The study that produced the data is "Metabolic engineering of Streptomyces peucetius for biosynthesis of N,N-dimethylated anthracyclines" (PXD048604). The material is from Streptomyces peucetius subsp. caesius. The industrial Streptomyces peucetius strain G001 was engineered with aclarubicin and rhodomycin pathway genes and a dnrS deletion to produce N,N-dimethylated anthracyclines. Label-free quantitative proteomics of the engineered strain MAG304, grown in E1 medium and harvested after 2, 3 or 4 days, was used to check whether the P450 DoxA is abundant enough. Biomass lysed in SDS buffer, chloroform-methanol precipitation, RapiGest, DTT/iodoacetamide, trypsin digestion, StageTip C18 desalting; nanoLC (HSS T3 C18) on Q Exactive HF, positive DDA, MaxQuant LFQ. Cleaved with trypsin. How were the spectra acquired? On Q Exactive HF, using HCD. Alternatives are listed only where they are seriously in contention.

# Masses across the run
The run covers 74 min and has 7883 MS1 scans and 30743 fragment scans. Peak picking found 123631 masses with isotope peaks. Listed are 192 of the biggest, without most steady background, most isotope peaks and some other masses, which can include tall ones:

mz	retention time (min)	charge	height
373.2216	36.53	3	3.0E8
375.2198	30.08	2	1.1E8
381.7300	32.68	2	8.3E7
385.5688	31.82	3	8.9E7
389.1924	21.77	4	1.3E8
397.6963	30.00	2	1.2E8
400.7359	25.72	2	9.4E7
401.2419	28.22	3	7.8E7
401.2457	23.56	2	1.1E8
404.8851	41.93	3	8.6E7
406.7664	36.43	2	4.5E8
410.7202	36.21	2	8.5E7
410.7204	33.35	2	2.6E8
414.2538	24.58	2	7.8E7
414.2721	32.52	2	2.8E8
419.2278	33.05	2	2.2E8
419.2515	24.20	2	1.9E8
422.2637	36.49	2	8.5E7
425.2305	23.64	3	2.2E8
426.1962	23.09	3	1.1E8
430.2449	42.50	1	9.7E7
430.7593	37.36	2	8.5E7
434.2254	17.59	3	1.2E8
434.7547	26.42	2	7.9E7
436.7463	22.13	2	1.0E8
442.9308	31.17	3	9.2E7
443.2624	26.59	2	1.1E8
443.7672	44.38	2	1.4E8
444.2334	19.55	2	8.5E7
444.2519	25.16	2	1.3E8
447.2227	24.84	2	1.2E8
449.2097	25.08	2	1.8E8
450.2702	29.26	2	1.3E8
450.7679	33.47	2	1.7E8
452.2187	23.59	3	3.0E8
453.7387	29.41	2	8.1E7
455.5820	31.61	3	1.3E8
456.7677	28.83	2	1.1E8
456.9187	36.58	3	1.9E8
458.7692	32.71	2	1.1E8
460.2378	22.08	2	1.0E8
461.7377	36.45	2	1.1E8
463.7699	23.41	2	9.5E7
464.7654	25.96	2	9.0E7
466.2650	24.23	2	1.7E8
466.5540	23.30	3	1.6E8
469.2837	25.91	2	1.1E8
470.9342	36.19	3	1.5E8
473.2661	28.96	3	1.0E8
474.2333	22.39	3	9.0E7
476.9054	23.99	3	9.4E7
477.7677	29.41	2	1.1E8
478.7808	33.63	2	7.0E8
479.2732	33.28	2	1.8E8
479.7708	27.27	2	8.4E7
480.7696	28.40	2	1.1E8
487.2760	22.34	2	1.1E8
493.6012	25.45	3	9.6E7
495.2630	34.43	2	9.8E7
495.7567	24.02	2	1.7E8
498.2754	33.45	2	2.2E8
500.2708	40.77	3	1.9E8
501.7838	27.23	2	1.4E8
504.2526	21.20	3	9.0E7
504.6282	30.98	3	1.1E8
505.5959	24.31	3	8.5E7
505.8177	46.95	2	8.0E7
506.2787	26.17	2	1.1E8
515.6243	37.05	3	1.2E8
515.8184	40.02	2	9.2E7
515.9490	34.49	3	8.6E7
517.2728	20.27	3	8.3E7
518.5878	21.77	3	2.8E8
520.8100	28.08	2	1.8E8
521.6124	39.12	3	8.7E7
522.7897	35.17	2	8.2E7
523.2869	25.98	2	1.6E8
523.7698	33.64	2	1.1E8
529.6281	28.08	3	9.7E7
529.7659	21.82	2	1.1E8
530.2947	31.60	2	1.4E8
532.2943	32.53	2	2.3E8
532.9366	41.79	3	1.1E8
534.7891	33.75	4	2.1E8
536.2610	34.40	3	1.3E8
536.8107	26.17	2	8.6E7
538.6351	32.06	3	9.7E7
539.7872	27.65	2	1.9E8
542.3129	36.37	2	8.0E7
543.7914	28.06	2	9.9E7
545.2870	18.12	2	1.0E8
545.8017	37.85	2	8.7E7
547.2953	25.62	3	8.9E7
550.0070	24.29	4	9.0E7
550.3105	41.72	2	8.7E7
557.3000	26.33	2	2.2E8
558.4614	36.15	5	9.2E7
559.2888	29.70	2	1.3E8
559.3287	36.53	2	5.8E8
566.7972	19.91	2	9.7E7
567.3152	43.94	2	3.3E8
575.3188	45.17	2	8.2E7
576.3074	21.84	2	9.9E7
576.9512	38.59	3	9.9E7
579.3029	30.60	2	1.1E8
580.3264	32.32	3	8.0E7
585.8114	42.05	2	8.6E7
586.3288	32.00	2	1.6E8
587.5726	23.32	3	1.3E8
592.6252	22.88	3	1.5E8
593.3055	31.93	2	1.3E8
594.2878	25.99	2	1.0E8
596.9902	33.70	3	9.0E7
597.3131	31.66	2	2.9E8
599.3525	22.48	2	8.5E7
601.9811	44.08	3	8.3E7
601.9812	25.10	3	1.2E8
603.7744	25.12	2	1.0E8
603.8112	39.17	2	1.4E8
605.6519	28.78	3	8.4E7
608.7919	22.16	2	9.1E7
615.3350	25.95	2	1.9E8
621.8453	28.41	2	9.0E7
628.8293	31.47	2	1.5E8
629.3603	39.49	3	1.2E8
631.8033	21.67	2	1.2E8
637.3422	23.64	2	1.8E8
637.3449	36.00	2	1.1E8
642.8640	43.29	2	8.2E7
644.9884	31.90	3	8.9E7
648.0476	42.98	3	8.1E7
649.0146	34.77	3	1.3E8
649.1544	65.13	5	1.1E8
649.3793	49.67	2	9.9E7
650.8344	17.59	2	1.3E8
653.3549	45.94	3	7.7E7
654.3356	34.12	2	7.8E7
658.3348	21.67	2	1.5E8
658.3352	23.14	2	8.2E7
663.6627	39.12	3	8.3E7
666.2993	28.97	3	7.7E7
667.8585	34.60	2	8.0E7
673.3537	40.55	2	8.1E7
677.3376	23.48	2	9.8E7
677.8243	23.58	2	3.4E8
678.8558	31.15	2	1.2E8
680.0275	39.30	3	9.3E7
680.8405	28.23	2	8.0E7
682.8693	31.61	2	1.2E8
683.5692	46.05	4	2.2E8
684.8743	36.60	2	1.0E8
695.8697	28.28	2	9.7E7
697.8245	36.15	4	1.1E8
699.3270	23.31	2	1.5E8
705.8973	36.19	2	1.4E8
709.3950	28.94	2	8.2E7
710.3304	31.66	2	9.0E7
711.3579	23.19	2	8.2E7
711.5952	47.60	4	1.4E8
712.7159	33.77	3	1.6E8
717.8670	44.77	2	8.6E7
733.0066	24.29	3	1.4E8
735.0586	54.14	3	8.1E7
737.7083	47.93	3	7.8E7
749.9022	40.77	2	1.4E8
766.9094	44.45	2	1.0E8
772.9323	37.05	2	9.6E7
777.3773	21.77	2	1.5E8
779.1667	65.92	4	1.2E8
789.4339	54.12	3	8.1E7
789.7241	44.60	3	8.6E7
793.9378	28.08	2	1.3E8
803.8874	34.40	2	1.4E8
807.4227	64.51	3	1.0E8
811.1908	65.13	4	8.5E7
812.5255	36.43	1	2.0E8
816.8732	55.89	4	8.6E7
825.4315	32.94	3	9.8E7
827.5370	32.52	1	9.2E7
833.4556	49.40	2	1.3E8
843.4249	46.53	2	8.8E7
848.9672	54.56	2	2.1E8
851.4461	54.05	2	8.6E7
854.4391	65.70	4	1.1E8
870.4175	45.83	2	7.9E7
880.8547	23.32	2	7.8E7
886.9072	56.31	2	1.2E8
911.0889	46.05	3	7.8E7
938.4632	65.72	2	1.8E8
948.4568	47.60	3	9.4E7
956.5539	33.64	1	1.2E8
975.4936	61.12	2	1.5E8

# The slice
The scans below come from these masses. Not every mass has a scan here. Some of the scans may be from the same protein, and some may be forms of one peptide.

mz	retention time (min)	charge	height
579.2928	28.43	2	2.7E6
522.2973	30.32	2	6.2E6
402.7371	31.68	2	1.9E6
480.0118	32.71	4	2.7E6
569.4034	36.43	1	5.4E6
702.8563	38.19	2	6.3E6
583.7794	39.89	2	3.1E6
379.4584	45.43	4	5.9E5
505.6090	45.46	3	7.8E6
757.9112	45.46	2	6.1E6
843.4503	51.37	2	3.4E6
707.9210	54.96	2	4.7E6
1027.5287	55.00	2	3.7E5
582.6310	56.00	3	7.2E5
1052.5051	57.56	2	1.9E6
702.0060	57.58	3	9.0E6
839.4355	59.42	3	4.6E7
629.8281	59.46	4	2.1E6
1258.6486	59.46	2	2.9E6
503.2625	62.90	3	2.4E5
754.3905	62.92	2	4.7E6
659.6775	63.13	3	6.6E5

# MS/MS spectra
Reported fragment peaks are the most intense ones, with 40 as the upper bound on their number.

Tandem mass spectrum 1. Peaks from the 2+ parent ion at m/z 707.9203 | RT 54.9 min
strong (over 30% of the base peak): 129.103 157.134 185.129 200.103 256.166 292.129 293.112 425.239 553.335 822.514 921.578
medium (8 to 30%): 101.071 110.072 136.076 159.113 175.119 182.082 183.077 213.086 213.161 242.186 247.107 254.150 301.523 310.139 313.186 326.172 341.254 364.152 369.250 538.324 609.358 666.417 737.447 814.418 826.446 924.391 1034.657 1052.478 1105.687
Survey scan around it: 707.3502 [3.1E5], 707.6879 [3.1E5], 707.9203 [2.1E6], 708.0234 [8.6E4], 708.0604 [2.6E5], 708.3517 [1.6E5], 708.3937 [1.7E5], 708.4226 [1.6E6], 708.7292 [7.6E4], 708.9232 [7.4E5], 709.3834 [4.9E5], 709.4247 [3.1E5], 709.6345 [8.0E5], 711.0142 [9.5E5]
Peaks accounted for: none made
Likeliest peptide: unassigned

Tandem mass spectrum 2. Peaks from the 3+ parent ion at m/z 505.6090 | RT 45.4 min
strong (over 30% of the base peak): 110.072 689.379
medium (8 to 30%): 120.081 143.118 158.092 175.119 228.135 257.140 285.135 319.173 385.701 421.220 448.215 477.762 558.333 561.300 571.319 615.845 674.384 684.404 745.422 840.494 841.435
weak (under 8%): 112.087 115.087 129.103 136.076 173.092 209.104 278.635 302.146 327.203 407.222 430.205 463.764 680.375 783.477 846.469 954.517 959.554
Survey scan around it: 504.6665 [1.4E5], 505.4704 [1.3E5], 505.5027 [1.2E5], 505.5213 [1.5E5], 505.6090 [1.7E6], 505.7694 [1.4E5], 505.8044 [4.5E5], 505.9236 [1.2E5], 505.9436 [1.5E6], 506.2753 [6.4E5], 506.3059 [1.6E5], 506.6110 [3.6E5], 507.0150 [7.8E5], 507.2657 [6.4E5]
Peaks accounted for: imm H 110.072 | imm R-17 112.087 | imm F 120.081 | y1-17 158.092 | int TA 173.092 | y1 175.119 | a2 257.140 | b4^2+ 278.635 | b2 285.135 | y3-17 302.146 | y3 319.173 | b6^2+ 385.701 | b7^2+ 421.220 | y4-18 430.205 | y4 448.215 | b8^2+ 477.762 | y10^2+ 558.333 | y5 561.300 | y11^2+ 615.845 | y6 674.384 | y12-18^2+ 680.375 | y12^2+ 689.379 | y7 745.422 | b7 841.435 | y8 846.469 | b8 954.517 | y9 959.554
Likeliest peptide: HFDRLTALLESGR
Match probability: 99%

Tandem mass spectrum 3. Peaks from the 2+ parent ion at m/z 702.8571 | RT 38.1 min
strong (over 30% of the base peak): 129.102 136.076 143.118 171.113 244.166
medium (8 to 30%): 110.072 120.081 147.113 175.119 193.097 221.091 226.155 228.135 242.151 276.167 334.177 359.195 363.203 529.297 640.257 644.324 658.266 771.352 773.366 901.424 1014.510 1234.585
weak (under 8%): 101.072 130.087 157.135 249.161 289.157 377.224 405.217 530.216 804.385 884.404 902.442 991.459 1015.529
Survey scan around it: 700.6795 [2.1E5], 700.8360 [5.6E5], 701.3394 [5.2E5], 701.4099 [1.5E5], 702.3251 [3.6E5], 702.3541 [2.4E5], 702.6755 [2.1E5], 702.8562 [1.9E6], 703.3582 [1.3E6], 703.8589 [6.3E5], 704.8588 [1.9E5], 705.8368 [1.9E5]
Peaks accounted for: imm Q 101.072 | y1-18 129.102 | y1-17 130.087 | imm Y 136.076 | a2 143.118 | y1 147.113 | b2 171.113 | int GY-28 193.097 | int GY 221.091 | y2-18 226.155 | b3 228.135 | int LQ 242.151 | y2 244.166 | int GYL 334.177 | y3 359.195 | y5 529.297 | y6 644.324 | y7 773.366 | y8-17 884.404 | y8 901.424 | y9 1014.510 | y11 1234.585
Likeliest peptide: AVGYLQEDGIDPK
Match probability: 99%

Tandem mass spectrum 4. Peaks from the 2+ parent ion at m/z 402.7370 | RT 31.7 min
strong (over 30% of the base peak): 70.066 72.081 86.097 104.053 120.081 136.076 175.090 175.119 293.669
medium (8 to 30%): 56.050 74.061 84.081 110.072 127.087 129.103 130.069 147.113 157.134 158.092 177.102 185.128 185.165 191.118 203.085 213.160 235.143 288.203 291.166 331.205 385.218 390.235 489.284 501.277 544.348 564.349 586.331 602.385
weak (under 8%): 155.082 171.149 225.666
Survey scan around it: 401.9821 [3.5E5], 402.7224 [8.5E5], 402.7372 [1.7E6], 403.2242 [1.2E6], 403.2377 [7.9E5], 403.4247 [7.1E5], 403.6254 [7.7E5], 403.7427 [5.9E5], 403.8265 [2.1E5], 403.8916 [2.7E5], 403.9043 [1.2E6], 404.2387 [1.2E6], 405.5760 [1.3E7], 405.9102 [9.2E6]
Peaks accounted for: imm V 72.081 | imm K-17 84.081 | imm L/I 86.097 | imm M 104.053 | y1-18 129.103 | y1 147.113 | a2 175.090 | b2 203.085 | y3 291.166 | y4 390.235 | y6 602.385
Likeliest peptide: MALVVSGK
Match probability: 98%

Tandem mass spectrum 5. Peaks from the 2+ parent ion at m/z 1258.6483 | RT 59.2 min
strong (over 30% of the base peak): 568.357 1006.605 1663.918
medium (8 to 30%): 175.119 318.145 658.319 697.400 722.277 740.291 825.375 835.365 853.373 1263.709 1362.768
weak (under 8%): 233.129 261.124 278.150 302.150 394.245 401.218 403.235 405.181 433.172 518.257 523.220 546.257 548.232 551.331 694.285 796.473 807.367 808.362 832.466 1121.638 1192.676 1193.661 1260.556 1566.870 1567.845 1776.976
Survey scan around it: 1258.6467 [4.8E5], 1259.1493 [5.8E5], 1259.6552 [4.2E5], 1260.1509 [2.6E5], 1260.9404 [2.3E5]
Peaks accounted for: y1 175.119 | int PY-28 233.129 | int PY 261.124 | int PGF 302.150 | int GPY 318.145 | int PPAK 394.245 | int PGFV 401.218 | int YDGP 433.172 | y5-17 551.331 | y5 568.357 | y6 697.400 | b7-18 722.277 | b7 740.291 | y7 796.473 | a8 825.375 | y16^2+ 832.466 | b8-18 835.365 | b8 853.373 | y9 1006.605 | y10 1121.638 | y11 1192.676 | y12 1263.709 | y13 1362.768 | y15 1566.870 | y16 1663.918
Likeliest peptide: SGYDGPYLPGFVAADPIVEPPAKR
Match probability: 99%

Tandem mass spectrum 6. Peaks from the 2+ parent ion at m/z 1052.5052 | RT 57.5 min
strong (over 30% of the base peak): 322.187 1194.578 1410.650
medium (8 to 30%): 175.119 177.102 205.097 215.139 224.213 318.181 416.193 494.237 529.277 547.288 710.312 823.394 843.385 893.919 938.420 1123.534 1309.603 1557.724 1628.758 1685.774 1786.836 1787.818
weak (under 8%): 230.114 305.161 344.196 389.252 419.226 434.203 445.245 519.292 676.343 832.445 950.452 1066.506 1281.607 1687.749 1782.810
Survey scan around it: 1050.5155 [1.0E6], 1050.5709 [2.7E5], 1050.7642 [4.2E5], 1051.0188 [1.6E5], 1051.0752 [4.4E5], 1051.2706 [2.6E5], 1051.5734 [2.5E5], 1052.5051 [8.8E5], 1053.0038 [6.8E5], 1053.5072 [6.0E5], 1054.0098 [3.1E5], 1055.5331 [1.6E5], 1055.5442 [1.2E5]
Peaks accounted for: y1 175.119 | a2 177.102 | b2 205.097 | int LT 215.139 | int TGA 230.114 | y2-17 305.161 | b3 318.181 | y2 322.187 | b4 419.226 | y4 494.237 | a6 519.292 | b6-18 529.277 | b6 547.288 | b7-18 676.343 | y6 710.312 | y7 823.394 | y16^2+ 843.385 | y17^2+ 893.919 | y8 938.420 | y18^2+ 950.452 | y9 1066.506 | y10 1123.534 | y11 1194.578 | b13 1281.607 | y12 1309.603 | y13 1410.650 | y14 1557.724 | y15 1628.758 | y16 1685.774 | b18 1782.810 | y17 1786.836
Likeliest peptide: GFLTGAFTDAGKDLSEGDFR
Match probability: 99%

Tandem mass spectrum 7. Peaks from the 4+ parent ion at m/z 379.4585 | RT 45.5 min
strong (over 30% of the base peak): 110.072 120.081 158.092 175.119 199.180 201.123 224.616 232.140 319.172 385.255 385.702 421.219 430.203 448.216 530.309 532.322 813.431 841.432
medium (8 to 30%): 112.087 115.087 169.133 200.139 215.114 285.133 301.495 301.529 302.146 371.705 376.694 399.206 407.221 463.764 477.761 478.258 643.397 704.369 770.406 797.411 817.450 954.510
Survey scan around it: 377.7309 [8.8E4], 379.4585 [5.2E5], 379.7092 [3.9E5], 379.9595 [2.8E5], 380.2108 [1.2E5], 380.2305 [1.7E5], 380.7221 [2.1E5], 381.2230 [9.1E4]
Same neutral mass as scan 2, in a different charge state and at about the same time. Shared peaks include that scan's b6^2+, b7, b7^2+, b8, b8^2+, y1, y3 and y4.
Peaks accounted for: imm H 110.072 | imm R-17 112.087 | imm F 120.081 | y1-17 158.092 | y1 175.119 | y2-17 215.114 | y2 232.140 | b2 285.133 | y3-17 302.146 | y3 319.172 | b6-18^2+ 376.694 | b6^2+ 385.702 | b7^2+ 421.219 | y4-18 430.203 | y4 448.216 | b8^2+ 477.761 | a7 813.431 | b7 841.432 | b8 954.510
Likeliest peptide: HFDRLTALLESGR
Match probability: 99%

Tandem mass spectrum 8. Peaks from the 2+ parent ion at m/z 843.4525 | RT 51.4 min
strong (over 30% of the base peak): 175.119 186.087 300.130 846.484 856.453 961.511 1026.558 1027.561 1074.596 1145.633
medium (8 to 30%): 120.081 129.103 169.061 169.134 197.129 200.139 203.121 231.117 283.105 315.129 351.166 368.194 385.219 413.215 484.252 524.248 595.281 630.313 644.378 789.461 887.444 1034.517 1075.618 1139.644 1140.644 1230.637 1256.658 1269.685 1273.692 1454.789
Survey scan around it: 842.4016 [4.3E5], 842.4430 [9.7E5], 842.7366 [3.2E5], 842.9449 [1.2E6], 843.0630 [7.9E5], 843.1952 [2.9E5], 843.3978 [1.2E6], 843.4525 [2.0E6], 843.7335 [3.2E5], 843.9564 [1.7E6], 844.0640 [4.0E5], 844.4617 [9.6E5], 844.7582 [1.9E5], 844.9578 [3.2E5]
Peaks accounted for: b2-17 169.061 | y1 175.119 | b2 186.087 | b3-17 283.105 | b3 300.130 | a4 385.219 | b4 413.215 | b5-17 524.248 | b6-17 595.281 | y6 789.461 | y7 846.484 | y8 961.511 | y9 1074.596 | y10 1145.633 | y11-17 1256.658 | y11 1273.692
Likeliest peptide: ANNLQAIDGPYLQIR
Match probability: 99%

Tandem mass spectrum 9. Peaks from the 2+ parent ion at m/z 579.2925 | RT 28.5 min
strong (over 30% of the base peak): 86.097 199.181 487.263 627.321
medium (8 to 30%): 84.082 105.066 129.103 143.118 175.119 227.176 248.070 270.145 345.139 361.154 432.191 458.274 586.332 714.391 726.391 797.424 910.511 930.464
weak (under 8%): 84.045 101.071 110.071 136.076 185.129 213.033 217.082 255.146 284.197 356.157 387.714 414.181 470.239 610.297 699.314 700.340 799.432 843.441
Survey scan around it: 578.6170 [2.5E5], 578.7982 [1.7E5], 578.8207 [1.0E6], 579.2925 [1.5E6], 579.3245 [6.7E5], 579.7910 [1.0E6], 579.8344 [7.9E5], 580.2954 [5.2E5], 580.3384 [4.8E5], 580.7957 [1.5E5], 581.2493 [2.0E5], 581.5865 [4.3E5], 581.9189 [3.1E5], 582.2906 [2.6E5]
Peaks accounted for: imm L/I 86.097 | y1 175.119 | int LA 185.129 | b2 248.070 | y2-17 255.146 | int LAV 284.197 | int PGSN 356.157 | b3 361.154 | b4-18 414.181 | b4 432.191 | b6-18 610.297 | y6 627.321 | y7 726.391 | y8 797.424 | y9 910.511
Likeliest peptide: SC[Carbamidomethyl]LAVPGSNPR
Match probability: 99%
Probable co-eluting peptide: LISEQVPSGAR (2+, m/z 578.82): b2 227.176 | y5 487.263 | y6 586.332 | y7 714.391 | y9 930.464

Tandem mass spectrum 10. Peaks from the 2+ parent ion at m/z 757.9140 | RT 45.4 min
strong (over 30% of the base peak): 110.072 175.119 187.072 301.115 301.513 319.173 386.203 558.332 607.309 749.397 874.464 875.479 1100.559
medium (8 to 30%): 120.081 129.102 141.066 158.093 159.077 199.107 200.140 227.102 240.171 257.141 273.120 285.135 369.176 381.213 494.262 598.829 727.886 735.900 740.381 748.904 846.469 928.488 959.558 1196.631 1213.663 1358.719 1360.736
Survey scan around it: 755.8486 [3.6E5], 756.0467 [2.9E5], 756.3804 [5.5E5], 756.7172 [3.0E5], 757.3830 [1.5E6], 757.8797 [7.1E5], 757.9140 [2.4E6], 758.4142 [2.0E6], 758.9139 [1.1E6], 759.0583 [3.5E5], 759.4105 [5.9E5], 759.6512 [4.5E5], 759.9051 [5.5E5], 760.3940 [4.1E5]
Same neutral mass as scan 2, at another charge and at about the same time. The peaks in common include that scan's b2, y1, y3, y8, y9 and y10^2+.
Peaks accounted for: imm H 110.072 | imm F 120.081 | y1-17 158.093 | y1 175.119 | a2 257.141 | b2 285.135 | y3 319.173 | y10^2+ 558.332 | b10^2+ 598.829 | precursor-18^2+ 748.904 | precursor-17^2+ 749.397 | y8 846.469 | y9 959.558 | y11-17 1213.663 | y12-17 1360.736
Likeliest peptide: HFDRLTALLESGR
Match probability: 90%
Probable co-eluting peptide: GENIPEPGIPESFK (2+, m/z 757.38): b2 187.072 | b3 301.115 | y3 381.213 | y5 607.309 | y8 874.464 | y10 1100.559

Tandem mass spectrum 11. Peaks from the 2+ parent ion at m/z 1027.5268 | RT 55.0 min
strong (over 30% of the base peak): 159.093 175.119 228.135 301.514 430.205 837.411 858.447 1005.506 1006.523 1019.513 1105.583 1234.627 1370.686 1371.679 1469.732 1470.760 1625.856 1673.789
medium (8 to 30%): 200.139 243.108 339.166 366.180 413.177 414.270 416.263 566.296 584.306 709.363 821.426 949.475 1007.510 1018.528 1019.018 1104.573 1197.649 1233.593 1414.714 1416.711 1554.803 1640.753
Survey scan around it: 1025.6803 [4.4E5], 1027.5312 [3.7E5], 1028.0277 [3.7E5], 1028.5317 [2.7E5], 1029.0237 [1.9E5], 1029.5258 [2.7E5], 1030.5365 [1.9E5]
Peaks accounted for: y1 175.119 | b3-18 339.166 | int VHE 366.180 | b5-18 566.296 | b5 584.306 | y7 858.447 | b8 949.475 | y8 1005.506 | precursor-17^2+ 1018.528 | y9 1104.573 | y9 isotope 1105.583 | y11 1370.686 | y11 isotope 1371.679 | y12 1469.732
Likeliest peptide: ELNQVVHEVFPPNEVFR with an M+1 precursor
Match probability: 85%

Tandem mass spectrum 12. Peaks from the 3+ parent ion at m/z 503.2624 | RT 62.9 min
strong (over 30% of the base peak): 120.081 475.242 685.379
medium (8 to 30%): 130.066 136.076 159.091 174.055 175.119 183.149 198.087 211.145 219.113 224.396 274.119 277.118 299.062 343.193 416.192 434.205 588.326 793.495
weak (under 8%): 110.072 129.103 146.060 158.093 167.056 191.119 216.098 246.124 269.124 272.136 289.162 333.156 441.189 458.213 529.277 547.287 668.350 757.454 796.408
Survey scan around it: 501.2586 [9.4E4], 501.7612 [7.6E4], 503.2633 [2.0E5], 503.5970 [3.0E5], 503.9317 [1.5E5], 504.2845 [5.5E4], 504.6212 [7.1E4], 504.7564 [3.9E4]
Peaks accounted for: imm F 120.081 | y1-17 158.093 | imm W 159.091 | y1 175.119 | int PI-28 183.149 | a2 191.119 | int NT-18 198.087 | int PI 211.145 | int NT 216.098 | b2 219.113 | y2-17 272.136 | int FE 277.118 | y2 289.162 | b3 333.156 | y5^2+ 343.193 | b4-18 416.192 | b4 434.205 | y3-17 458.213 | y3 475.242 | b5-18 529.277 | b5 547.287 | y4 588.326 | y5-17 668.350 | y5 685.379 | y6-18 796.408
Likeliest peptide: FANTLFEPIWNR
Match probability: 99%

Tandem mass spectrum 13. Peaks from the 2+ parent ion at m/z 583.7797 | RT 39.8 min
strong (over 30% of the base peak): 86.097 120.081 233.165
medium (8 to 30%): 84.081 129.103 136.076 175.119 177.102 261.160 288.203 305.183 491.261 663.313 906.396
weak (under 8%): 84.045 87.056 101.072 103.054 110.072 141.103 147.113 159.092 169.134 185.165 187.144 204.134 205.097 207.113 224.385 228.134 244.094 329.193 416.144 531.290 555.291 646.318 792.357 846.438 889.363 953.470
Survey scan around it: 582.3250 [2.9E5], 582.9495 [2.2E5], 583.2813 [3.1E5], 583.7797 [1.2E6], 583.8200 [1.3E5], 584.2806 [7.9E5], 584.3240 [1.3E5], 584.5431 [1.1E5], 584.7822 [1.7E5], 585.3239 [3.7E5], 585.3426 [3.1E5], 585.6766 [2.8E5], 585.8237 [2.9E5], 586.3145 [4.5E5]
Peaks accounted for: imm E-18 84.045 | imm K-17 84.081 | imm L/I 86.097 | imm N 87.056 | imm F 120.081 | y1-18 129.103 | y1 147.113 | imm W 159.092 | y2 204.134 | int LN 228.134 | a2 233.165 | int NE 244.094 | b2 261.160 | y3 305.183 | int NEGD 416.144 | y4 491.261 | y6 663.313 | y7 792.357 | y8-17 889.363 | y8 906.396
Likeliest peptide: FLNEGDWTGK
Match probability: 99%

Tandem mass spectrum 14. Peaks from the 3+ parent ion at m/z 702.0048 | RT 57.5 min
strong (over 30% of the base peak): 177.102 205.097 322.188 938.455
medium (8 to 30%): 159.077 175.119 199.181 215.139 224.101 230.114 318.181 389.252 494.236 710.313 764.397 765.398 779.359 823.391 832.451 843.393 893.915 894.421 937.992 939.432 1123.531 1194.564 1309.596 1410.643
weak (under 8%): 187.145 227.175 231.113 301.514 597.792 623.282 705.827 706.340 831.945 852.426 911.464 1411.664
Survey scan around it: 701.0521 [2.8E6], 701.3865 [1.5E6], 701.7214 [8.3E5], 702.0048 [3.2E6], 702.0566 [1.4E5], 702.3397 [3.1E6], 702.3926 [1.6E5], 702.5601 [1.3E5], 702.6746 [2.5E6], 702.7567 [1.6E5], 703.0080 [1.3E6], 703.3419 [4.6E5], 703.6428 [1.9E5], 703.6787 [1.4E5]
The same neutral mass as scan 6, in a different charge state and at about the same time. Recurring here: scan 6's y6, y7, y10, y11, y12, y13, y16^2+ and y17^2+.
Peaks accounted for: int TG 159.077 | y1 175.119 | a2 177.102 | int LT-28 187.145 | b2 205.097 | int LT 215.139 | int TGA 230.114 | b3 318.181 | y2 322.188 | y4 494.236 | y11^2+ 597.792 | y5 623.282 | y13^2+ 705.827 | y6 710.313 | y14^2+ 779.359 | y7 823.391 | y16^2+ 843.393 | y17^2+ 893.915 | y17^2+ isotope 894.421 | y10 1123.531 | y11 1194.564 | y12 1309.596 | y13 1410.643
Likeliest peptide: GFLTGAFTDAGKDLSEGDFR
Match probability: 99%

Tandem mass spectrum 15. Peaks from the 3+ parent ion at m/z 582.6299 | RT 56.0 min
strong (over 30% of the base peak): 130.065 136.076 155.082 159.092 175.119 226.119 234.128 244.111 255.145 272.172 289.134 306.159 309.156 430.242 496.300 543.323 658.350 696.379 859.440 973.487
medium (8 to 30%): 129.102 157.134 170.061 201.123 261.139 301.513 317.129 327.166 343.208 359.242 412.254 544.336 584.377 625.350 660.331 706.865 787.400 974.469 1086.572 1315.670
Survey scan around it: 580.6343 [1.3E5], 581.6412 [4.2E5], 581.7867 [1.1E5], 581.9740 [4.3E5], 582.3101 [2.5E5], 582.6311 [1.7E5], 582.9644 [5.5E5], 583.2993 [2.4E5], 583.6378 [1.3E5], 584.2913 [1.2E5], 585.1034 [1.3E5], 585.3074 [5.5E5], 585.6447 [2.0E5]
Peaks accounted for: imm Y 136.076 | imm W 159.092 | y1 175.119 | int PGA 226.119 | a2 306.159 | int PGAT 327.166 | y3 359.242 | y4 496.300 | y5 625.350 | y12^2+ 658.350 | y6 696.379 | y13^2+ 706.865 | y7 859.440 | y8 973.487 | y9 1086.572 | y12 1315.670
Likeliest peptide: WFPGATLNYAEHALR
Match probability: 99%
Probable co-eluting peptide: LAPSFGGVNLEDISAPR (3+, m/z 581.64): y2 272.172 | y3 343.208 | y4 430.242 | y5 543.323 | y7 787.400

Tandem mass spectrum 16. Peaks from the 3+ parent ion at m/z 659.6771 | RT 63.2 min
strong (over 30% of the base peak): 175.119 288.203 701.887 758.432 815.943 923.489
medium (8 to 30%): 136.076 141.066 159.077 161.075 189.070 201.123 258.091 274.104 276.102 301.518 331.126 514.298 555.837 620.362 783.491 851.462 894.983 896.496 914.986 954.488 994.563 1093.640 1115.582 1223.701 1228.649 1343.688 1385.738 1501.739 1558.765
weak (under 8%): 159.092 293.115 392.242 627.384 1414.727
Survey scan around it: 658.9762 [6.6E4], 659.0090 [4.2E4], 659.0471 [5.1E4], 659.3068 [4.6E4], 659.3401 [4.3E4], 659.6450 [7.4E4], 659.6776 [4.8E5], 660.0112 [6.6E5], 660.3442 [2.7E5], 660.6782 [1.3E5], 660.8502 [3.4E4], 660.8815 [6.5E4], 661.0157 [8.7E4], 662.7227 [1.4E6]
Peaks accounted for: imm Y 136.076 | int SA-18 141.066 | int SA 159.077 | a2 161.075 | y1 175.119 | b2 189.070 | b3-18 258.091 | int SAD 274.104 | b3 276.102 | y2 288.203 | int YE 293.115 | int GSAD 331.126 | y6^2+ 392.242 | y4 514.298 | y9^2+ 555.837 | y10^2+ 620.362 | y5 627.384 | y11^2+ 701.887 | y12^2+ 758.432 | y6 783.491 | y13^2+ 815.943 | y14^2+ 851.462 | y15^2+ 894.983 | y16-17^2+ 914.986 | y16^2+ 923.489 | y8-17 994.563 | y9-17 1093.640 | y11-17 1385.738
Likeliest peptide: MGSADIYEVVERLPEIR
Match probability: 99%

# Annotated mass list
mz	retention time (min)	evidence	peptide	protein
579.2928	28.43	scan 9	SC[Carbamidomethyl]LAVPGSNPR	CoA ester lyase (A0ABY6IEN8)
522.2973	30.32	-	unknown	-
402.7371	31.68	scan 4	MALVVSGK	CoA ester lyase (A0ABY6IEN8)
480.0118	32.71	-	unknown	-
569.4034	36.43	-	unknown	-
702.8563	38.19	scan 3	AVGYLQEDGIDPK	zwf
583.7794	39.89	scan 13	FLNEGDWTGK	CoA ester lyase (A0ABY6IEN8)
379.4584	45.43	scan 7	HFDRLTALLESGR	-
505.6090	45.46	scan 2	HFDRLTALLESGR	-
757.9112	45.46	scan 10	HFDRLTALLESGR	-
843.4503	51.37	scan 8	ANNLQAIDGPYLQIR	CoA ester lyase (A0ABY6IEN8)
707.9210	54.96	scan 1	unknown	-
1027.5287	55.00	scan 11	ELNQVVHEVFPPNEVFR with an M+1 precursor	zwf
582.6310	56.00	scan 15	WFPGATLNYAEHALR	Acetoacetate--CoA ligase (A0ABY6I2K2)
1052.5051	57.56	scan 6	GFLTGAFTDAGKDLSEGDFR	-
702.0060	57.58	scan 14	GFLTGAFTDAGKDLSEGDFR	-
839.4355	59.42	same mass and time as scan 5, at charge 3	SGYDGPYLPGFVAADPIVEPPAKR	-
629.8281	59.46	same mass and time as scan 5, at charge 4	SGYDGPYLPGFVAADPIVEPPAKR	-
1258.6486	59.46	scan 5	SGYDGPYLPGFVAADPIVEPPAKR	-
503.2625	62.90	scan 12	FANTLFEPIWNR	zwf
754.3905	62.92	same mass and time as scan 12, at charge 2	FANTLFEPIWNR	zwf
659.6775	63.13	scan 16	MGSADIYEVVERLPEIR	Acetoacetate--CoA ligase (A0ABY6I2K2)

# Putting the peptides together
- Scans 3, 11 and 12: 3 peptides of Glucose-6-phosphate 1-dehydrogenase (zwf, A0ABY6I3T7). These scans cover residues 183-199, 217-228 and 321-333 of its 510 residues.
- Scans 4, 8, 9 and 13: 4 peptides of CoA ester lyase (OGH68_31135, A0ABY6IEN8). These scans cover residues 13-23, 59-68, 203-217 and 297-304 of its 321 residues.
- Scans 15 and 16: 2 peptides of Acetoacetate--CoA ligase (OGH68_05660, A0ABY6I2K2). These scans cover residues 86-100 and 535-551 of its 673 residues.